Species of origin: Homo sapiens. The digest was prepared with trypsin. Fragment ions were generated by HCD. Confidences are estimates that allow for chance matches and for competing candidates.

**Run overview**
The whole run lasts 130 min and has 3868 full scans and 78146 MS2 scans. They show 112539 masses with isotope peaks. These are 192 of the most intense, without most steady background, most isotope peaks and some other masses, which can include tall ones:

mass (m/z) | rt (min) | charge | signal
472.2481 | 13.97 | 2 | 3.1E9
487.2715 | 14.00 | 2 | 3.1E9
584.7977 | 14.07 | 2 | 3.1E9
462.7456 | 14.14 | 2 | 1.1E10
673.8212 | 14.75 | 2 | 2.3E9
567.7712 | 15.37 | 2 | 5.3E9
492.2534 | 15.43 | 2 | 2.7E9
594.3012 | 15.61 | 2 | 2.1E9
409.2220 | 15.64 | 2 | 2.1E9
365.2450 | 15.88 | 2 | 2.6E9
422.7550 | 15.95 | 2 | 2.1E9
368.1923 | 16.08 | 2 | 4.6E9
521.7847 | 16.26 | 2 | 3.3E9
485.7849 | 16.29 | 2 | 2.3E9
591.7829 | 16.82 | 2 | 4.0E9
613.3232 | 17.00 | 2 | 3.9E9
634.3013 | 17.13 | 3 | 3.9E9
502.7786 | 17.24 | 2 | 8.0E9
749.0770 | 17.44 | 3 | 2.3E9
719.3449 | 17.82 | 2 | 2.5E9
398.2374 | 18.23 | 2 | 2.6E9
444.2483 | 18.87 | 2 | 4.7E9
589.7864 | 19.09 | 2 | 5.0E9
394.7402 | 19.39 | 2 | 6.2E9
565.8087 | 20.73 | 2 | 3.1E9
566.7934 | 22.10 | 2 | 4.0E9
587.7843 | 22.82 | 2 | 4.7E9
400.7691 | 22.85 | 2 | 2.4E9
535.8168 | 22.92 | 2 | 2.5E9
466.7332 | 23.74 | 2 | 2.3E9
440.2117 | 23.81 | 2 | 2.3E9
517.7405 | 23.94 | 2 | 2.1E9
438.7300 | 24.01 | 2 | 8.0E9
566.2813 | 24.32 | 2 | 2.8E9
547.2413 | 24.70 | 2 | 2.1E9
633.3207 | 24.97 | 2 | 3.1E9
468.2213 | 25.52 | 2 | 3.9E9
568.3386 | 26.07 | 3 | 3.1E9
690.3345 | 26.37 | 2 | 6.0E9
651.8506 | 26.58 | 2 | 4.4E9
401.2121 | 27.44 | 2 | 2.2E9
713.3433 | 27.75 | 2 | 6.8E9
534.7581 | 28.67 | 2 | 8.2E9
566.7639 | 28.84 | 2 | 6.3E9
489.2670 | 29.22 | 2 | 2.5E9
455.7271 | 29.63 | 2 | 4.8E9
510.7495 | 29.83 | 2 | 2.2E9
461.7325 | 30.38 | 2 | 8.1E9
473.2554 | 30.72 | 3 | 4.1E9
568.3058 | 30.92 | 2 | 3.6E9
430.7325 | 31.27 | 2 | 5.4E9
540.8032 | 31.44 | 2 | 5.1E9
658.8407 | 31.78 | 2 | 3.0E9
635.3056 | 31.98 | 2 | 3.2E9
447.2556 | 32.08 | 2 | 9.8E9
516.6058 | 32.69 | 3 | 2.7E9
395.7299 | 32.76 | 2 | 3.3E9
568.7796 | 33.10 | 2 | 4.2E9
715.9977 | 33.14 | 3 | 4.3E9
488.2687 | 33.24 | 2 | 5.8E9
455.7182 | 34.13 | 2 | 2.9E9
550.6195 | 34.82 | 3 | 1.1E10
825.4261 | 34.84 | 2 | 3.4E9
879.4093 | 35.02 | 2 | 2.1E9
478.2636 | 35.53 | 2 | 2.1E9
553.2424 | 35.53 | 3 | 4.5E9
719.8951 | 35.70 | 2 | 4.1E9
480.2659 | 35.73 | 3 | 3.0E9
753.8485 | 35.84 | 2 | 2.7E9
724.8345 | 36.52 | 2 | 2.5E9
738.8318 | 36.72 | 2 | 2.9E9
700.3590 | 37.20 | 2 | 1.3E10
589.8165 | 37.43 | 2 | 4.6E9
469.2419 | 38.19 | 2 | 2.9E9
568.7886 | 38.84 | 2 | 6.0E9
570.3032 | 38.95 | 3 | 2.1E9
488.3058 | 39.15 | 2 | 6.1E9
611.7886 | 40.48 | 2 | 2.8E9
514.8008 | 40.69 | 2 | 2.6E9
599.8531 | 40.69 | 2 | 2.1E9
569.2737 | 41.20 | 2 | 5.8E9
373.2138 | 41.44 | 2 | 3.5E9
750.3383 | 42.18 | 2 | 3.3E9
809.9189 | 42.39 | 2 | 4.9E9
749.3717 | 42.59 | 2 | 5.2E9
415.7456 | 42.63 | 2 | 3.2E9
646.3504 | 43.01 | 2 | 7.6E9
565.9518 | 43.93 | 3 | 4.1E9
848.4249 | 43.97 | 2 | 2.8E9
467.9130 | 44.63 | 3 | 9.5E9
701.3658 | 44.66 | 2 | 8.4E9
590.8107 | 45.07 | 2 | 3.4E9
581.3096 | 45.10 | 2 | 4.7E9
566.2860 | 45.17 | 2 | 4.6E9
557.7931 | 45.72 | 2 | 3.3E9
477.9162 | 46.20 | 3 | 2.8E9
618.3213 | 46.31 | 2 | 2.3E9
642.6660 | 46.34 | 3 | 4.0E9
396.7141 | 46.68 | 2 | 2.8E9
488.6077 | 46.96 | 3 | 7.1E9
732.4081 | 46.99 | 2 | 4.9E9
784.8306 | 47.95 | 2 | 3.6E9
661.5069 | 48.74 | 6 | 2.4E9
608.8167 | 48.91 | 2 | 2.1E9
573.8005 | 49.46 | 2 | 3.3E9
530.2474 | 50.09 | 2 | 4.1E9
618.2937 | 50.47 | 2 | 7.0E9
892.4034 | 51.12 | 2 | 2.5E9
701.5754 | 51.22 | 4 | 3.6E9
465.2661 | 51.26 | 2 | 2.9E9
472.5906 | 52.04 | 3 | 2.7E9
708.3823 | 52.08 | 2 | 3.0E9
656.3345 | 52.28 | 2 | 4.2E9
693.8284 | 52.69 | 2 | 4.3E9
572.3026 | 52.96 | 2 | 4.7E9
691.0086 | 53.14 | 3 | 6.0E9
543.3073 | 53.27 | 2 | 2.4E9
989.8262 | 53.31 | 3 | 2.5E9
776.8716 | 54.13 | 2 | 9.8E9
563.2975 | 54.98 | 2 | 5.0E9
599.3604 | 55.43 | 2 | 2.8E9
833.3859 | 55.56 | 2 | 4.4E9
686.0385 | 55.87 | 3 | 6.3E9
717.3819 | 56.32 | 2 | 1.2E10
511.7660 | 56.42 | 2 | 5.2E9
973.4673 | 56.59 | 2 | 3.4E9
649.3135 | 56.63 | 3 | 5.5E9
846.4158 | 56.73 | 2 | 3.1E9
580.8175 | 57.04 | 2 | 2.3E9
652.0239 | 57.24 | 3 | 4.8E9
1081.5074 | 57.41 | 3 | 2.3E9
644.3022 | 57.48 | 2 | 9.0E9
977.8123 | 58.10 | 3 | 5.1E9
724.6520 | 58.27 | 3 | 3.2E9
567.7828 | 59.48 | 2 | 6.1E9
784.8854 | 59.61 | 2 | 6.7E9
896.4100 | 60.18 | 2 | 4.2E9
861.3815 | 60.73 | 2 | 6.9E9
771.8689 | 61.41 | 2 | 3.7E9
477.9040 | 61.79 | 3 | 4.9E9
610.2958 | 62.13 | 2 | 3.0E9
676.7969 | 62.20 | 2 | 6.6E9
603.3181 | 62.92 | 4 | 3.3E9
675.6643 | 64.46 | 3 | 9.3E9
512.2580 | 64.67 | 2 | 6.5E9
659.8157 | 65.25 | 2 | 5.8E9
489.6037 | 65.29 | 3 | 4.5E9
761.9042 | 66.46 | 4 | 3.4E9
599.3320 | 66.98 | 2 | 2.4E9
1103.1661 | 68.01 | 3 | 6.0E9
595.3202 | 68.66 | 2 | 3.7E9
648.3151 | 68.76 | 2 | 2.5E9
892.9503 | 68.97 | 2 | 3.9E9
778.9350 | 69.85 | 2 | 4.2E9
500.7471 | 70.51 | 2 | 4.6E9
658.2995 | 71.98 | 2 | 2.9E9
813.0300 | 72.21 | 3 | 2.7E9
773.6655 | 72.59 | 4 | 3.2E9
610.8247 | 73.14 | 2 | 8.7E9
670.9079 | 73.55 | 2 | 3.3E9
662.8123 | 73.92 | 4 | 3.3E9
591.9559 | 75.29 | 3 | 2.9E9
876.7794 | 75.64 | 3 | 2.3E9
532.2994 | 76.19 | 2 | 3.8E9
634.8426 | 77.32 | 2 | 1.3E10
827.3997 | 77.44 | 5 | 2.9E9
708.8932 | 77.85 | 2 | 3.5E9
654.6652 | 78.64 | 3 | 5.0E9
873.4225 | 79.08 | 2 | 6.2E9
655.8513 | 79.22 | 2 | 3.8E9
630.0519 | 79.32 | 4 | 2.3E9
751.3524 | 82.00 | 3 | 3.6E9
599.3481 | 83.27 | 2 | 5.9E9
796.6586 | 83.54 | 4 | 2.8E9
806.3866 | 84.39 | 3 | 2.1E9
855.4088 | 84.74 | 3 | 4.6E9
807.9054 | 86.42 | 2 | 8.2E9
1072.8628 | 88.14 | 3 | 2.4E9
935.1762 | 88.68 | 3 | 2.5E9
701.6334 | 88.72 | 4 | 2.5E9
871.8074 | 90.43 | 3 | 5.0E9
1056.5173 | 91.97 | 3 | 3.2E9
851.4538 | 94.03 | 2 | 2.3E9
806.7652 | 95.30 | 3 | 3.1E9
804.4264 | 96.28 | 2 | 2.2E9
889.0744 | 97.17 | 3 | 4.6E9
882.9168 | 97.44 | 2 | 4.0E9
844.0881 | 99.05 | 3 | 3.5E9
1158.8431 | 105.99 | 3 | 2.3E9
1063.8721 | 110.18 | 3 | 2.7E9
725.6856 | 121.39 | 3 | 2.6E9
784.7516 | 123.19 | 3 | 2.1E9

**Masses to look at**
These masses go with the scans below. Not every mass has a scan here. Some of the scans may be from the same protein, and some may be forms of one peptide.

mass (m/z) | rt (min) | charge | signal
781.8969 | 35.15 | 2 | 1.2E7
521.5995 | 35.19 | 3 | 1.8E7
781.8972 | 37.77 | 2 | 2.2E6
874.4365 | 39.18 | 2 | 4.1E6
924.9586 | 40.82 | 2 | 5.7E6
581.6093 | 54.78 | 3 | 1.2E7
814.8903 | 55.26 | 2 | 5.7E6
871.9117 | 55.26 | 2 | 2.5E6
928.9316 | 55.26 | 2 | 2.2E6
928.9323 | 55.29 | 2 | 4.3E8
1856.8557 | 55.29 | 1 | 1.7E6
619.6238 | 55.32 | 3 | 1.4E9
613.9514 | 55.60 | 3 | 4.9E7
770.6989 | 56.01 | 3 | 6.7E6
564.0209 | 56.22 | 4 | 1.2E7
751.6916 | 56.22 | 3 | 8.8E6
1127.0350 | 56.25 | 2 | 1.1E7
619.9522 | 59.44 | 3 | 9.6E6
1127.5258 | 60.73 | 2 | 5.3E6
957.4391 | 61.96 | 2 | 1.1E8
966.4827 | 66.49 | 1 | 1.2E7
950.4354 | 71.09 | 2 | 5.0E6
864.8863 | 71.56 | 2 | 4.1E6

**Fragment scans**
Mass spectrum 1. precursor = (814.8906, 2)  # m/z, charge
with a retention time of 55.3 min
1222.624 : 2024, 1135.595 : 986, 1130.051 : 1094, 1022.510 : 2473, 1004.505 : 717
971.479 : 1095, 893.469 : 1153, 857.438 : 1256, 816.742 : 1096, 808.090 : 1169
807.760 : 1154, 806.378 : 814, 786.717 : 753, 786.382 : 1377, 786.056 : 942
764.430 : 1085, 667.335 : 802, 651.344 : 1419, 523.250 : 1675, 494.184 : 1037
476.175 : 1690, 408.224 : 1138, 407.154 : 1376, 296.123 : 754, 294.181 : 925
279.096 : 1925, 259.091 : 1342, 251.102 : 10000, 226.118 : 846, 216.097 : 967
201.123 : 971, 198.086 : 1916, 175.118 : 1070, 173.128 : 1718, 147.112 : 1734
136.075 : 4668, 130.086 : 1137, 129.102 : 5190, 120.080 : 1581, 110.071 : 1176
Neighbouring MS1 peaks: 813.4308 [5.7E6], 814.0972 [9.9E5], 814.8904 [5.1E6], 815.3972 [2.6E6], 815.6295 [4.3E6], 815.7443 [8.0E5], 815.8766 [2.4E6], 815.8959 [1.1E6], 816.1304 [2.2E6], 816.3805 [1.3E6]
Possible peptides:
1. DYQSIEELKDNFK [very high, 99%]
Protein: Bromodomain-containing protein 7 (BRD7, Q9NPI1)
Fragment matches:
immonium F: 120.080
y(1)-H2O: 129.102
y(1)-NH3: 130.086
immonium Y: 136.075
y(1): 147.112
internal-SI-CO: 173.128
internal-QS-H2O: 198.086
internal-SI: 201.123
internal-QS: 216.097
a(2): 251.102
internal-EE: 259.091
b(2): 279.096
y(2): 294.181
b(3): 407.154
y(3): 408.224
b(4)-H2O: 476.175
b(4): 494.184
y(4): 523.250
y(5): 651.344
y(11)-NH3 2+: 667.335
y(6): 764.430
precursor-NH3 2+: 806.378
y(7): 893.469
y(8)-H2O: 1004.505
y(8): 1022.510
y(9): 1135.595
y(10): 1222.624

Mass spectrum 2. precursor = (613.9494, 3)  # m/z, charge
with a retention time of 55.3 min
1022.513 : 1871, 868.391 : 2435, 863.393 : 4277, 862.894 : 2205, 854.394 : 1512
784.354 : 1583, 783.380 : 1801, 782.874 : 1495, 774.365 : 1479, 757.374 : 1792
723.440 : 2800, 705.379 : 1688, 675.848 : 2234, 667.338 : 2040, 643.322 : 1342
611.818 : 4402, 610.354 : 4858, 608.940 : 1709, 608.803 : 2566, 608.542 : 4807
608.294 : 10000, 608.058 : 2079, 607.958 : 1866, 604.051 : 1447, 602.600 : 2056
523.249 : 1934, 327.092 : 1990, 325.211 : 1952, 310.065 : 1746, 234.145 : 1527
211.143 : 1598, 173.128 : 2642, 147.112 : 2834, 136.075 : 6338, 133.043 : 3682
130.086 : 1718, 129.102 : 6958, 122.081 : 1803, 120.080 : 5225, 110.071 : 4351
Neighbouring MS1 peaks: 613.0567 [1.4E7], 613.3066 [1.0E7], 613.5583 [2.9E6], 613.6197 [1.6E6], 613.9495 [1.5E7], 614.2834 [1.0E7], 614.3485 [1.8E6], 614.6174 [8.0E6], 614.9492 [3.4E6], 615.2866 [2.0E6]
Possible peptides:
1. NN(-17.03)DYQSIEELKDNFK [low, 50%]
2. N(-17.03)NDYQSIEELKDNFK [very low, 25%]
The site of the modification is ambiguous.
Protein: Bromodomain-containing protein 7 (BRD7, Q9NPI1), if the peptide is right
Fragment matches, assuming the first:
immonium F: 120.080
y(1)-H2O: 129.102
y(1)-NH3: 130.086
immonium Y: 136.075
y(1): 147.112
b(3)-NH3: 310.065
b(3): 327.092
y(4): 523.249
y(10) 2+: 611.818
y(11)-NH3 2+: 667.338
y(11) 2+: 675.848
y(12) 2+: 757.374
y(14)-H2O 2+: 854.394
y(14) 2+: 863.393
y(8): 1022.513

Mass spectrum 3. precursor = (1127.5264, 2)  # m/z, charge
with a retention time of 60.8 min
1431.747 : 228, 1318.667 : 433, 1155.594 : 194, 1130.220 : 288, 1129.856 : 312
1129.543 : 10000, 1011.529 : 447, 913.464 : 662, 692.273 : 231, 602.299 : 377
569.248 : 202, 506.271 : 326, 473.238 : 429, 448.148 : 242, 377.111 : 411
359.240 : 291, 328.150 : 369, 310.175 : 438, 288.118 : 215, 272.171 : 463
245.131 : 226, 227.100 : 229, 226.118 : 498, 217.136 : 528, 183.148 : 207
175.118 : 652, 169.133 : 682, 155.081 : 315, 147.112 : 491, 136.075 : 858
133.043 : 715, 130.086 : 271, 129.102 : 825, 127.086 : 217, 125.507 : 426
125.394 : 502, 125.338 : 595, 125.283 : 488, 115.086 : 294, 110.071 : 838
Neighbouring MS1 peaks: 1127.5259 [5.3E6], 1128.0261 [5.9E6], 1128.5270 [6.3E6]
Possible peptides:
1. LMC(+57.02)TN(+0.98)AMIYNKPETIYYK [high, 90%]
Protein: Bromodomain-containing protein 7 (BRD7, Q9NPI1)
Fragment matches:
y(1)-H2O: 129.102
y(1)-NH3: 130.086
immonium C(cam): 133.043
immonium Y: 136.075
y(1): 147.112
a(2): 217.136
b(2): 245.131
y(2): 310.175
y(3): 473.238
b(6): 692.273
y(7): 913.464
y(9): 1155.594
y(10): 1318.667
y(11): 1431.747

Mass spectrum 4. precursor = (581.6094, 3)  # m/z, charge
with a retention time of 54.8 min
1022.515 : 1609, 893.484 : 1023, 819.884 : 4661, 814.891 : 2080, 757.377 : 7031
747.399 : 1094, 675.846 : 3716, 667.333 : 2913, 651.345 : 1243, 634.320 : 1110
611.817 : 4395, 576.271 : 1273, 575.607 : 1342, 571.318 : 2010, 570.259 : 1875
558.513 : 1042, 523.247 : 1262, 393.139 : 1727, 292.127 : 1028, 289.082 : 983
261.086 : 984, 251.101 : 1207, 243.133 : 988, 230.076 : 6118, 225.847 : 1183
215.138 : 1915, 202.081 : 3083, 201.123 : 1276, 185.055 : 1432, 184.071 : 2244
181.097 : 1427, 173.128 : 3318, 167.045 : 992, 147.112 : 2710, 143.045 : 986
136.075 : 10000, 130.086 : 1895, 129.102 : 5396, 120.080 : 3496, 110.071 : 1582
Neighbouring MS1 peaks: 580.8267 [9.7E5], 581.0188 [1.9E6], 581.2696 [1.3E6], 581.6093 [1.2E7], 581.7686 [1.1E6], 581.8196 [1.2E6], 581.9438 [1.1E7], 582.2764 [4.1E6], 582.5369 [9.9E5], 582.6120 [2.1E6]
Compared with scan 1, this peptide measures about 114.04 Da heavier. Shared peaks include scan 1's y(1), y(4), y(5) and y(8). Moved by the same mass: scan 1's b(2) to 393.139 (b(3) here).
Possible peptides:
1. NDYQSIEELKDNFK [very high, 99%]
Protein: Bromodomain-containing protein 7 (BRD7, Q9NPI1)
Fragment matches:
immonium F: 120.080
y(1)-H2O: 129.102
y(1)-NH3: 130.086
immonium Y: 136.075
y(1): 147.112
internal-SI-CO: 173.128
internal-SI: 201.123
a(2): 202.081
internal-IE-CO: 215.138
b(2): 230.076
internal-IE: 243.133
internal-YQ: 292.127
b(3): 393.139
y(4): 523.247
precursor-H2O 3+: 575.607
y(10) 2+: 611.817
y(5)-NH3: 634.320
y(5): 651.345
y(11)-NH3 2+: 667.333
y(11) 2+: 675.846
y(6)-NH3: 747.399
y(12) 2+: 757.377
y(13) 2+: 814.891
y(8): 1022.515

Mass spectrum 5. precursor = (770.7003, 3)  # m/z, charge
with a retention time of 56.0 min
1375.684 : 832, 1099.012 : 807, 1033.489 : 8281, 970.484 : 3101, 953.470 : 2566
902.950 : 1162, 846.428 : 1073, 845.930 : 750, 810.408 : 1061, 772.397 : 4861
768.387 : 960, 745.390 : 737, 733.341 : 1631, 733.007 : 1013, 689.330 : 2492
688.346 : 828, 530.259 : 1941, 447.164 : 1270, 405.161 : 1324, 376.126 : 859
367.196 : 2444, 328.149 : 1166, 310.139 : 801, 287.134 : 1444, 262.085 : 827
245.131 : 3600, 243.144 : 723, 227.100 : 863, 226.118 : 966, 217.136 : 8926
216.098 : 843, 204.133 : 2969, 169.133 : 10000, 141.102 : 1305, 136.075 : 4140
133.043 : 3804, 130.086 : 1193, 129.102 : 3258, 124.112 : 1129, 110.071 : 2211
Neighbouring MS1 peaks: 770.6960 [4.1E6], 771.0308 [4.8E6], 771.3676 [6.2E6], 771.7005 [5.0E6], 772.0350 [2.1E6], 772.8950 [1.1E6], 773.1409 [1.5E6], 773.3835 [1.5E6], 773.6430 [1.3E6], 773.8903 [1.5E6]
Possible peptides: not identified

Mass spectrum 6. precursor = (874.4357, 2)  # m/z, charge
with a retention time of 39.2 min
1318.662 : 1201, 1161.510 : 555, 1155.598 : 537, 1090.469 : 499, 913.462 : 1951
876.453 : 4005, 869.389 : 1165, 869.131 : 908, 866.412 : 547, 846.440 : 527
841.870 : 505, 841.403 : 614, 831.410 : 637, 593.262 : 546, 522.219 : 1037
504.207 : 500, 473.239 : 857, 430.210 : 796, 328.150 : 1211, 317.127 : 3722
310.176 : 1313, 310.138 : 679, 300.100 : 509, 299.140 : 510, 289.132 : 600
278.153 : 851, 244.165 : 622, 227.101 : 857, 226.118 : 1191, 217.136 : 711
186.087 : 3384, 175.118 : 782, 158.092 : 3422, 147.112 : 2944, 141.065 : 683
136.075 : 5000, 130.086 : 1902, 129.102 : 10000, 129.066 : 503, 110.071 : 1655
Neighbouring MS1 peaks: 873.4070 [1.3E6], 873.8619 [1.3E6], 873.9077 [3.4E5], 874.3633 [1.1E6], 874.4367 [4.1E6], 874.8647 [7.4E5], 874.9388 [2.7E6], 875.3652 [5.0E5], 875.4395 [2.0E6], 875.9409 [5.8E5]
Relative to scan 3, the neutral mass is about 506.18 Da lighter. Shared peaks include that scan's y(1), y(2), y(3), y(7), y(9) and y(10). Shifted by that mass: that scan's b(6) to 186.087 (b(2) here).
Possible peptides:
1. NAMIYNKPETIYYK [very high, 99%]
Protein: Bromodomain-containing protein 7 (BRD7, Q9NPI1)
Fragment matches:
y(1)-H2O: 129.102
y(1)-NH3: 130.086
immonium Y: 136.075
y(1): 147.112
a(2): 158.092
b(2): 186.087
internal-PE: 227.101
a(3): 289.132
b(3)-NH3: 300.100
internal-PET-H2O: 310.138
y(2): 310.176
b(3): 317.127
internal-PET: 328.150
b(4): 430.210
y(3): 473.239
y(7): 913.462
y(9): 1155.598
y(10): 1318.662

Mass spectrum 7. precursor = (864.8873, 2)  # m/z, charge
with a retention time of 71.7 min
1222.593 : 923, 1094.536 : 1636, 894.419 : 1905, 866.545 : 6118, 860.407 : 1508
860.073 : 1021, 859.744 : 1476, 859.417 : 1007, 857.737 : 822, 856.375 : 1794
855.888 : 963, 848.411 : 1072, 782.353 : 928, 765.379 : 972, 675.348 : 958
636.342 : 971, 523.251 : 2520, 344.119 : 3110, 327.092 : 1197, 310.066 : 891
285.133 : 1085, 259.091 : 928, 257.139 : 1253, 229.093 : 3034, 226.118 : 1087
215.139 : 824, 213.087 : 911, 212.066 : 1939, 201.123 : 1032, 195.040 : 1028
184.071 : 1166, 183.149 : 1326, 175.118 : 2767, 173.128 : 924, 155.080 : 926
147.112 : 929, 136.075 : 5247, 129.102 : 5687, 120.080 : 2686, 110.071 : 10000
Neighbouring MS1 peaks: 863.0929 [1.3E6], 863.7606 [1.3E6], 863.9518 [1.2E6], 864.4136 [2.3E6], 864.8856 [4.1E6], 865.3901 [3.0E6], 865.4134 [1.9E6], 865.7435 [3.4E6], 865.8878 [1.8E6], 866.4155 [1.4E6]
Possible peptides:
1. NNDYQSIEELKDNF [very high, 99%]
Protein: Bromodomain-containing protein 7 (BRD7, Q9NPI1)
Fragment matches:
immonium F: 120.080
immonium Y: 136.075
b(2)-NH3: 212.066
b(2): 229.093
b(3)-NH3: 327.092
b(3): 344.119
y(4): 523.251
y(6): 765.379
b(13) 2+: 782.353
precursor-H2O 2+: 855.888
precursor-NH3 2+: 856.375
y(7): 894.419
y(9): 1094.536
y(10): 1222.593

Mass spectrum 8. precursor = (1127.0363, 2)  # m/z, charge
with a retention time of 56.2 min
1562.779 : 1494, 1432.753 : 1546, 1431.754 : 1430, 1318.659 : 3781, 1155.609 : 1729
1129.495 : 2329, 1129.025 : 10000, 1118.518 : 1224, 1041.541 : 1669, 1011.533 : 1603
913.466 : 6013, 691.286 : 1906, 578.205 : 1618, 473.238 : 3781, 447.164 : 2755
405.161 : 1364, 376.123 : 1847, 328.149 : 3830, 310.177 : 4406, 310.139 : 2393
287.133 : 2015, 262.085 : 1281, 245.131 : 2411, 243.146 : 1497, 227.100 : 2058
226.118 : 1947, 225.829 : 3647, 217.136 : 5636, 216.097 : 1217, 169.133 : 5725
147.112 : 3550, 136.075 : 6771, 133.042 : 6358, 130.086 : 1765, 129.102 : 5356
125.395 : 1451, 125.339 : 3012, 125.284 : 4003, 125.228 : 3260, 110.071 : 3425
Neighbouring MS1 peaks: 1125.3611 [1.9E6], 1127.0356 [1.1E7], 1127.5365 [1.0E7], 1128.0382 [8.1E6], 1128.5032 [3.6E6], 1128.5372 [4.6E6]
Relative to scan 3, this peptide measures about 0.98 Da lighter. Recurring here: scan 3's b(2), y(1), y(2), y(3), y(7), y(9), y(10) and y(11). Shifted by that mass: scan 3's b(6) to 691.286.
Possible peptides:
1. LMC(+57.02)TNAMIYNKPETIYYK [very high, 99%]
Protein: Bromodomain-containing protein 7 (BRD7, Q9NPI1)
Fragment matches:
y(1)-H2O: 129.102
y(1)-NH3: 130.086
immonium C(cam): 133.042
immonium Y: 136.075
y(1): 147.112
a(2): 217.136
b(2): 245.131
internal-TNA: 287.133
internal-PET-H2O: 310.139
y(2): 310.177
internal-PET: 328.149
b(3): 405.161
internal-C(+57.02)TNA: 447.164
y(3): 473.238
b(6): 691.286
y(7): 913.466
y(8): 1041.541
precursor-NH3 2+: 1118.518
y(9): 1155.609
y(10): 1318.659
y(11): 1431.754
y(11) 13C: 1432.753
y(12): 1562.779

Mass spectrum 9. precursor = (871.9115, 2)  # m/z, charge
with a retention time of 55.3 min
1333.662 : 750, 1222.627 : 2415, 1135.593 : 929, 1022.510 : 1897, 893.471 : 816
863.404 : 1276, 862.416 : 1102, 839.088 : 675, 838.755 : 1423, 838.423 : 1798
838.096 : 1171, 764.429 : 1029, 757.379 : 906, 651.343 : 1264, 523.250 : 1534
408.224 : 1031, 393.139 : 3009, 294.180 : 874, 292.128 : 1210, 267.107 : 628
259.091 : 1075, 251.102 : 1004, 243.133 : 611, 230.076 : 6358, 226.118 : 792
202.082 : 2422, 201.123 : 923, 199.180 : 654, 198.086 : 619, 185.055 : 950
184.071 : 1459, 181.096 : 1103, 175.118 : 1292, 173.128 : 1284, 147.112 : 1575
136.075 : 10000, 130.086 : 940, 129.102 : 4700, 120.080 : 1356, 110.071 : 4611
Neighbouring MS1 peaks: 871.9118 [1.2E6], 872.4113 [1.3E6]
Same neutral mass as scan 4, at another charge. Shared peaks include that scan's b(2), b(3), y(1), y(4), y(5), y(8) and y(12) 2+.
Possible peptides:
1. NDYQSIEELKDNFK [very high, 99%]
Protein: Bromodomain-containing protein 7 (BRD7, Q9NPI1)
Fragment matches:
immonium F: 120.080
y(1)-H2O: 129.102
y(1)-NH3: 130.086
immonium Y: 136.075
y(1): 147.112
internal-SI-CO: 173.128
internal-SI: 201.123
a(2): 202.082
b(2): 230.076
internal-IE: 243.133
internal-EE: 259.091
internal-YQ: 292.128
y(2): 294.180
b(3): 393.139
y(3): 408.224
y(4): 523.250
y(5): 651.343
y(12) 2+: 757.379
y(6): 764.429
precursor-NH3 2+: 863.404
y(7): 893.471
y(8): 1022.510
y(9): 1135.593
y(10): 1222.627
y(11)-NH3: 1333.662

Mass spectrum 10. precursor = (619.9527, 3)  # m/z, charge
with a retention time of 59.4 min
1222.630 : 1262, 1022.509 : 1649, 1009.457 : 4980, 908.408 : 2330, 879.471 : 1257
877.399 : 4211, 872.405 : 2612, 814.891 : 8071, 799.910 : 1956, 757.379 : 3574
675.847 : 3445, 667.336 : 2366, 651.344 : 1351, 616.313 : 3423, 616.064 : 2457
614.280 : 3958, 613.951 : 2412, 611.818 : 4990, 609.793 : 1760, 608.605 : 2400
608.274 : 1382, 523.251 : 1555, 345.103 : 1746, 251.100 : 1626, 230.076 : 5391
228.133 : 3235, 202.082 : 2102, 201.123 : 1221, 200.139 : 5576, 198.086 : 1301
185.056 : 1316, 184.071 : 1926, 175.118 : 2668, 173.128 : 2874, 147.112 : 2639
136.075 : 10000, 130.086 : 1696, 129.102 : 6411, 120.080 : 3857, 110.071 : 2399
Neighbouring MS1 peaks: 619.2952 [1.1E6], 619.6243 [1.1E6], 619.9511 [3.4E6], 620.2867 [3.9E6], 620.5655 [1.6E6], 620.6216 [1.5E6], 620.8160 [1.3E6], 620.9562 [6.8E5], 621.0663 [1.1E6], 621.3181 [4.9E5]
Relative to scan 9, the neutral mass is about 115.03 Da heavier. The peaks in common include that scan's y(1), y(4), y(5), y(8), y(10) and y(12) 2+. Shifted by that mass: that scan's b(2) to 345.103 (b(3) here).
Possible peptides:
1. NN(+0.98)DYQSIEELKDNFK [moderate, 80%]
2. N(+0.98)NDYQSIEELKDNFK [very low, 20%]
The site of the modification is ambiguous.
Protein: Bromodomain-containing protein 7 (BRD7, Q9NPI1)
Fragment matches, assuming the first:
immonium F: 120.080
y(1)-H2O: 129.102
y(1)-NH3: 130.086
immonium Y: 136.075
y(1): 147.112
internal-SI-CO: 173.128
internal-SI: 201.123
a(2): 202.082
b(2): 230.076
b(3): 345.103
y(4): 523.251
y(10) 2+: 611.818
precursor-H2O 3+: 613.951
precursor-NH3 3+: 614.280
y(5): 651.344
y(11)-NH3 2+: 667.336
y(11) 2+: 675.847
y(12) 2+: 757.379
y(13) 2+: 814.891
y(14) 2+: 872.405
y(8): 1022.509
y(10): 1222.630

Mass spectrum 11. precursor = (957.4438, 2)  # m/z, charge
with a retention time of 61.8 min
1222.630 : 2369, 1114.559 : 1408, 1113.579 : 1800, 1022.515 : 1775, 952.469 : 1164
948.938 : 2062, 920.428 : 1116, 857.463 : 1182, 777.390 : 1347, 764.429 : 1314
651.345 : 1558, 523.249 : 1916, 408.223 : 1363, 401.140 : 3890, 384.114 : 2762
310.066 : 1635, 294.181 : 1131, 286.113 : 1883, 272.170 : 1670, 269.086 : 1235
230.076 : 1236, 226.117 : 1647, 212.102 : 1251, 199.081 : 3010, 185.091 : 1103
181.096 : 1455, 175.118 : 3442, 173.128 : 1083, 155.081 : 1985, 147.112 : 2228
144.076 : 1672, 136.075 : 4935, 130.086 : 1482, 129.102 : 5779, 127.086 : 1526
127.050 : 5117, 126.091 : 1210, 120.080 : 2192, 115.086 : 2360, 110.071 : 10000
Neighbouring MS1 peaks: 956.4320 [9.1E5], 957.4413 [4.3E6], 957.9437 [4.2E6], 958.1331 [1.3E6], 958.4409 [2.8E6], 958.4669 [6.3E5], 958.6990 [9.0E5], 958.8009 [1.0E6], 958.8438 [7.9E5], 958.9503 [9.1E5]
Compared with scan 9, this peptide measures about 171.06 Da heavier. Recurring here: scan 9's y(1), y(2), y(3), y(4), y(5), y(6), y(8) and y(10). Shifted by that mass: scan 9's b(2) to 401.140 (b(3) here).
Possible peptides:
1. (+57.02)-NNDYQSIEELKDNFK [moderate, 65%]
Protein: Bromodomain-containing protein 7 (BRD7, Q9NPI1), if the peptide is right
Fragment matches:
immonium F: 120.080
y(1)-H2O: 129.102
y(1)-NH3: 130.086
immonium Y: 136.075
a(1): 144.076
y(1): 147.112
internal-ND: 230.076
b(2)-NH3: 269.086
b(2): 286.113
y(2): 294.181
b(3)-NH3: 384.114
b(3): 401.140
y(3): 408.223
y(4): 523.249
y(5): 651.345
y(6): 764.429
precursor-NH3 2+: 948.938
y(8): 1022.515
y(10): 1222.630

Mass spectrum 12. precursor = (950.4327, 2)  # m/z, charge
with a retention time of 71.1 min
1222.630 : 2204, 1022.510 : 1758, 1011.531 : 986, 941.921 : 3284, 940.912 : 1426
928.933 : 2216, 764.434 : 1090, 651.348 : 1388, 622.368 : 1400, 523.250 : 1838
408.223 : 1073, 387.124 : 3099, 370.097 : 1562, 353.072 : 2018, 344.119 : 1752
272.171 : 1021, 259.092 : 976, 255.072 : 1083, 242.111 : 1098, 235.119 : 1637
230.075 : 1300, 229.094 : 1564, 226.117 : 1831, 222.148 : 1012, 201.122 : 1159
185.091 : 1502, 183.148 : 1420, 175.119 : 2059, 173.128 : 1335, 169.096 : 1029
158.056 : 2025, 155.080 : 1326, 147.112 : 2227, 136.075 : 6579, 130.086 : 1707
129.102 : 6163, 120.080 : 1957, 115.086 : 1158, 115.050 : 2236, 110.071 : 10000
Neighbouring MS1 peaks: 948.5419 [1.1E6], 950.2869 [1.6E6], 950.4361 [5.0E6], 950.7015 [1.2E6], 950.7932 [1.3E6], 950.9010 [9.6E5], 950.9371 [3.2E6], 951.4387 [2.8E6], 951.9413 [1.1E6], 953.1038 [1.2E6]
Against scan 9, the neutral mass is about 157.04 Da heavier. Shared peaks include scan 9's y(1), y(3), y(4), y(5), y(6), y(8) and y(10). Shifted by that mass: scan 9's b(2) to 387.124 (b(3) here).
Possible peptides:
1. (+43.01)-NNDYQSIEELKDNFK [high, 85%]
Protein: Bromodomain-containing protein 7 (BRD7, Q9NPI1)
Fragment matches:
immonium F: 120.080
y(1)-H2O: 129.102
y(1)-NH3: 130.086
immonium Y: 136.075
y(1): 147.112
b(1): 158.056
b(2)-NH3: 255.072
b(3)-NH3: 370.097
b(3): 387.124
y(3): 408.223
y(4): 523.250
y(5): 651.348
y(6): 764.434
precursor-NH3 2+: 941.921
y(8): 1022.510
y(10): 1222.630

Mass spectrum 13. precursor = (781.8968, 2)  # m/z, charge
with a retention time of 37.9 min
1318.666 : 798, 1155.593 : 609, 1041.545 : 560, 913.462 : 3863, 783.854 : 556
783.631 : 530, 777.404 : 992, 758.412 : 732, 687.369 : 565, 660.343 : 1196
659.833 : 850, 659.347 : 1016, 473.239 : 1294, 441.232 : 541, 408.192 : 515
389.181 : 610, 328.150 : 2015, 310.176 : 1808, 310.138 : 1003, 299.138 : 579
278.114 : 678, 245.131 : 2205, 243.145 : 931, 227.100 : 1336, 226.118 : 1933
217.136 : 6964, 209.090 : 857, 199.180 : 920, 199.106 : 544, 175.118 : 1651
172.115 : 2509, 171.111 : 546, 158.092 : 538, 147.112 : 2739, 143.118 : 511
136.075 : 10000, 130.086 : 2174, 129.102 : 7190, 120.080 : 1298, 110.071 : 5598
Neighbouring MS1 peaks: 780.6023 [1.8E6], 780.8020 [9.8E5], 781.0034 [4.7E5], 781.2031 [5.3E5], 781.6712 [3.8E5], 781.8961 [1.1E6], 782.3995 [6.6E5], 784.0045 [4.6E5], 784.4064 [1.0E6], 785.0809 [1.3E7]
Against scan 6, this peptide measures about 185.08 Da lighter. Recurring here: that scan's y(1), y(2), y(3), y(7), y(9) and y(10). Shifted by that mass: that scan's b(4) to 245.131 (b(2) here).
Possible peptides:
1. MIYNKPETIYYK [very high, 99%]
Protein: Bromodomain-containing protein 7 (BRD7, Q9NPI1)
Fragment matches:
y(1)-H2O: 129.102
y(1)-NH3: 130.086
immonium Y: 136.075
y(1): 147.112
internal-PE-CO: 199.106
internal-PE-H2O: 209.090
a(2): 217.136
internal-PE: 227.100
internal-NK: 243.145
b(2): 245.131
internal-YN: 278.114
internal-PET-H2O: 310.138
y(2): 310.176
internal-PET: 328.150
b(3): 408.192
internal-PETI: 441.232
y(3): 473.239
y(10) 2+: 659.833
y(5): 687.369
y(7): 913.462
y(8): 1041.545
y(9): 1155.593
y(10): 1318.666

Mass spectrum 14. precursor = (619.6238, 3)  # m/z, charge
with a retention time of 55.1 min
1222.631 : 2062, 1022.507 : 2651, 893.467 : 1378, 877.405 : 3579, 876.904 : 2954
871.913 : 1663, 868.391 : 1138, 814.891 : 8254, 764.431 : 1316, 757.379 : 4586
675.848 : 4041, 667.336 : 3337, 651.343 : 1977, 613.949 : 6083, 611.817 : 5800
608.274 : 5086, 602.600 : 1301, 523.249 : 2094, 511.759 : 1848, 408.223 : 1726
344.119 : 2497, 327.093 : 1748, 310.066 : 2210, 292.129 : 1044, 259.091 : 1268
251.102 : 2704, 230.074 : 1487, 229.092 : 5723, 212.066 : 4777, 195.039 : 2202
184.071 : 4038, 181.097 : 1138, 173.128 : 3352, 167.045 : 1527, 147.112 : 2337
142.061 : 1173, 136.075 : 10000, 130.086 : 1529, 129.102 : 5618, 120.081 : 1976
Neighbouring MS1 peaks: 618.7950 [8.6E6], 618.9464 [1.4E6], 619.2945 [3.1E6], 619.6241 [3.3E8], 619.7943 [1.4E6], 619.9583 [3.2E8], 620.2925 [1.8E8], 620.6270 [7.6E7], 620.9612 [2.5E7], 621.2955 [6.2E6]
Against scan 12, this peptide measures about 43.00 Da lighter. Shared peaks include that scan's y(1), y(3), y(4), y(5), y(6), y(8) and y(10). Shifted by that mass: scan 12's b(3) to 344.119.
Possible peptides:
1. NNDYQSIEELKDNFK [very high, 99%]
Protein: Bromodomain-containing protein 7 (BRD7, Q9NPI1)
Fragment matches:
immonium F: 120.081
y(1)-H2O: 129.102
y(1)-NH3: 130.086
immonium Y: 136.075
y(1): 147.112
b(2)-NH3: 212.066
b(2): 229.092
internal-EE: 259.091
internal-YQ: 292.129
b(3)-NH3: 327.093
b(3): 344.119
y(3): 408.223
y(8) 2+: 511.759
y(4): 523.249
y(10) 2+: 611.817
precursor-NH3 3+: 613.949
y(5): 651.343
y(11)-NH3 2+: 667.336
y(11) 2+: 675.848
y(12) 2+: 757.379
y(6): 764.431
y(13) 2+: 814.891
y(14) 2+: 871.913
y(7): 893.467
y(8): 1022.507
y(10): 1222.631

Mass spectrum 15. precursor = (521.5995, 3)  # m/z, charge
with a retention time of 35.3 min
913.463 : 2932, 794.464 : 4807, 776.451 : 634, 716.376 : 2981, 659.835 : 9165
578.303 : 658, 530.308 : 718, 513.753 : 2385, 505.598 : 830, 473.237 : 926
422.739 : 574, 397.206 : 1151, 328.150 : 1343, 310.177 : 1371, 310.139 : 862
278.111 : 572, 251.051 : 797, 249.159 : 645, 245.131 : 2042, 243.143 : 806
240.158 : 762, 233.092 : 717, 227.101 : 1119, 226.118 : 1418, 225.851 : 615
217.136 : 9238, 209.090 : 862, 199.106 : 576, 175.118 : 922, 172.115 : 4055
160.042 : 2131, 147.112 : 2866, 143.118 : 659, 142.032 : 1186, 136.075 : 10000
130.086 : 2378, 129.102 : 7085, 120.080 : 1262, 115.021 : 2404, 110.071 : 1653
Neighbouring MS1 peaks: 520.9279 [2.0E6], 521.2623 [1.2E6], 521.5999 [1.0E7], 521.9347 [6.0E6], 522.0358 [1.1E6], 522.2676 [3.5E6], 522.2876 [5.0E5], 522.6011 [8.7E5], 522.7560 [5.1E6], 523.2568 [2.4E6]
Same neutral mass as scan 13, in a different charge state, but 3 min earlier. Recurring here: scan 13's b(2), y(1), y(2), y(3), y(7) and y(10) 2+.
Possible peptides:
1. MIYNKPETIYYK [very high, 99%]
Protein: Bromodomain-containing protein 7 (BRD7, Q9NPI1)
Fragment matches:
y(1)-H2O: 129.102
y(1)-NH3: 130.086
immonium Y: 136.075
y(1): 147.112
internal-PE-CO: 199.106
internal-PE-H2O: 209.090
a(2): 217.136
internal-PE: 227.101
internal-NK: 243.143
b(2): 245.131
internal-YN: 278.111
internal-PET-H2O: 310.139
y(2): 310.177
internal-PET: 328.150
y(3): 473.237
y(9) 2+: 578.303
y(10) 2+: 659.835
y(11) 2+: 716.376
y(7): 913.463

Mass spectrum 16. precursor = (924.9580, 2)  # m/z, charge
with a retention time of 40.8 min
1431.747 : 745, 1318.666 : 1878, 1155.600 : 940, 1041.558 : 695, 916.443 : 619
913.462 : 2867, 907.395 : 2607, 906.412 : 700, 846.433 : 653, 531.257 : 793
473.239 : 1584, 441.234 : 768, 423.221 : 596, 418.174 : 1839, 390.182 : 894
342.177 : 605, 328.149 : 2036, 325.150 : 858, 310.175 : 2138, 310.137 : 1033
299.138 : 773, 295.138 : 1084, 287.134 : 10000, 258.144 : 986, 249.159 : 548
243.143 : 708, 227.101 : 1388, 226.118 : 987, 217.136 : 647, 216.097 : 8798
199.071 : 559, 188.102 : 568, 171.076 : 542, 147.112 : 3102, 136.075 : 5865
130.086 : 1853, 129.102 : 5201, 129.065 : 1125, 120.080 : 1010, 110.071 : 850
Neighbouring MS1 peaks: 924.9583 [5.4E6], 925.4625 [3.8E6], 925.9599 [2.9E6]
Against scan 6, this peptide measures about 101.04 Da heavier. Shared peaks include scan 6's y(1), y(2), y(3), y(7), y(9) and y(10). Shifted by that mass: scan 6's b(2) to 287.134 (b(3) here), b(3) to 418.174 (b(4) here), b(4) to 531.257 (b(5) here).
Possible peptides:
1. TNAMIYNKPETIYYK [very high, 99%]
Protein: Bromodomain-containing protein 7 (BRD7, Q9NPI1)
Fragment matches:
y(1)-H2O: 129.102
y(1)-NH3: 130.086
immonium Y: 136.075
y(1): 147.112
a(2): 188.102
b(2)-NH3: 199.071
b(2): 216.097
internal-PE: 227.101
internal-NK: 243.143
b(3): 287.134
internal-PET-H2O: 310.137
y(2): 310.175
internal-PET: 328.149
a(4): 390.182
b(4): 418.174
internal-PETI: 441.234
y(3): 473.239
b(5): 531.257
y(7): 913.462
precursor-NH3 2+: 916.443
y(8): 1041.558
y(9): 1155.600
y(10): 1318.666
y(11): 1431.747

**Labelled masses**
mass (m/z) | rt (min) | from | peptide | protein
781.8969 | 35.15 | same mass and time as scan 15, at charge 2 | MIYNKPETIYYK | BRD7
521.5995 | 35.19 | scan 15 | MIYNKPETIYYK | BRD7
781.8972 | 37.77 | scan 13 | MIYNKPETIYYK | BRD7
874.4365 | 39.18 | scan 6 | NAMIYNKPETIYYK | BRD7
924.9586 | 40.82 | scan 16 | TNAMIYNKPETIYYK | BRD7
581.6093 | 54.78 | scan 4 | NDYQSIEELKDNFK | BRD7
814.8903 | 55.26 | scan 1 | DYQSIEELKDNFK | BRD7
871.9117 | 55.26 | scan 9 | NDYQSIEELKDNFK | BRD7
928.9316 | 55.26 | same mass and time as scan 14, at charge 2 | NNDYQSIEELKDNFK | BRD7
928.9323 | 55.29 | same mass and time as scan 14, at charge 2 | NNDYQSIEELKDNFK | BRD7
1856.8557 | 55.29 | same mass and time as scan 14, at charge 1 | NNDYQSIEELKDNFK | BRD7
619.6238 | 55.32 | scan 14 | NNDYQSIEELKDNFK | BRD7
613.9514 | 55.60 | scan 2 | NN(-17.03)DYQSIEELKDNFK (only a guess) | BRD7, if the peptide is right
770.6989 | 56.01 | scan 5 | unlabelled | -
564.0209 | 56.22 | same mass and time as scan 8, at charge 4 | LMC(+57.02)TNAMIYNKPETIYYK | BRD7
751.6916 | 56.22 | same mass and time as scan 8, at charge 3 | LMC(+57.02)TNAMIYNKPETIYYK | BRD7
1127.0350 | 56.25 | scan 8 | LMC(+57.02)TNAMIYNKPETIYYK | BRD7
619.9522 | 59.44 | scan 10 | NN(+0.98)DYQSIEELKDNFK (site uncertain) | BRD7
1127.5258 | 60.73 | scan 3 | LMC(+57.02)TN(+0.98)AMIYNKPETIYYK | BRD7
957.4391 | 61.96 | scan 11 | (+57.02)-NNDYQSIEELKDNFK (uncertain) | BRD7, if the peptide is right
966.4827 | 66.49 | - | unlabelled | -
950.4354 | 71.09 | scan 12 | (+43.01)-NNDYQSIEELKDNFK | BRD7
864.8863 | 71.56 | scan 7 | NNDYQSIEELKDNF | BRD7

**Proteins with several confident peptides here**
- Scans 1, 3, 4, 6, 7, 8, 9, 10, 12, 13, 14, 15 and 16: 8 peptides of Bromodomain-containing protein 7 (BRD7, Q9NPI1). These scans cover residues 187-219 of its 651 residues. Scans 2 and 11 may belong here too.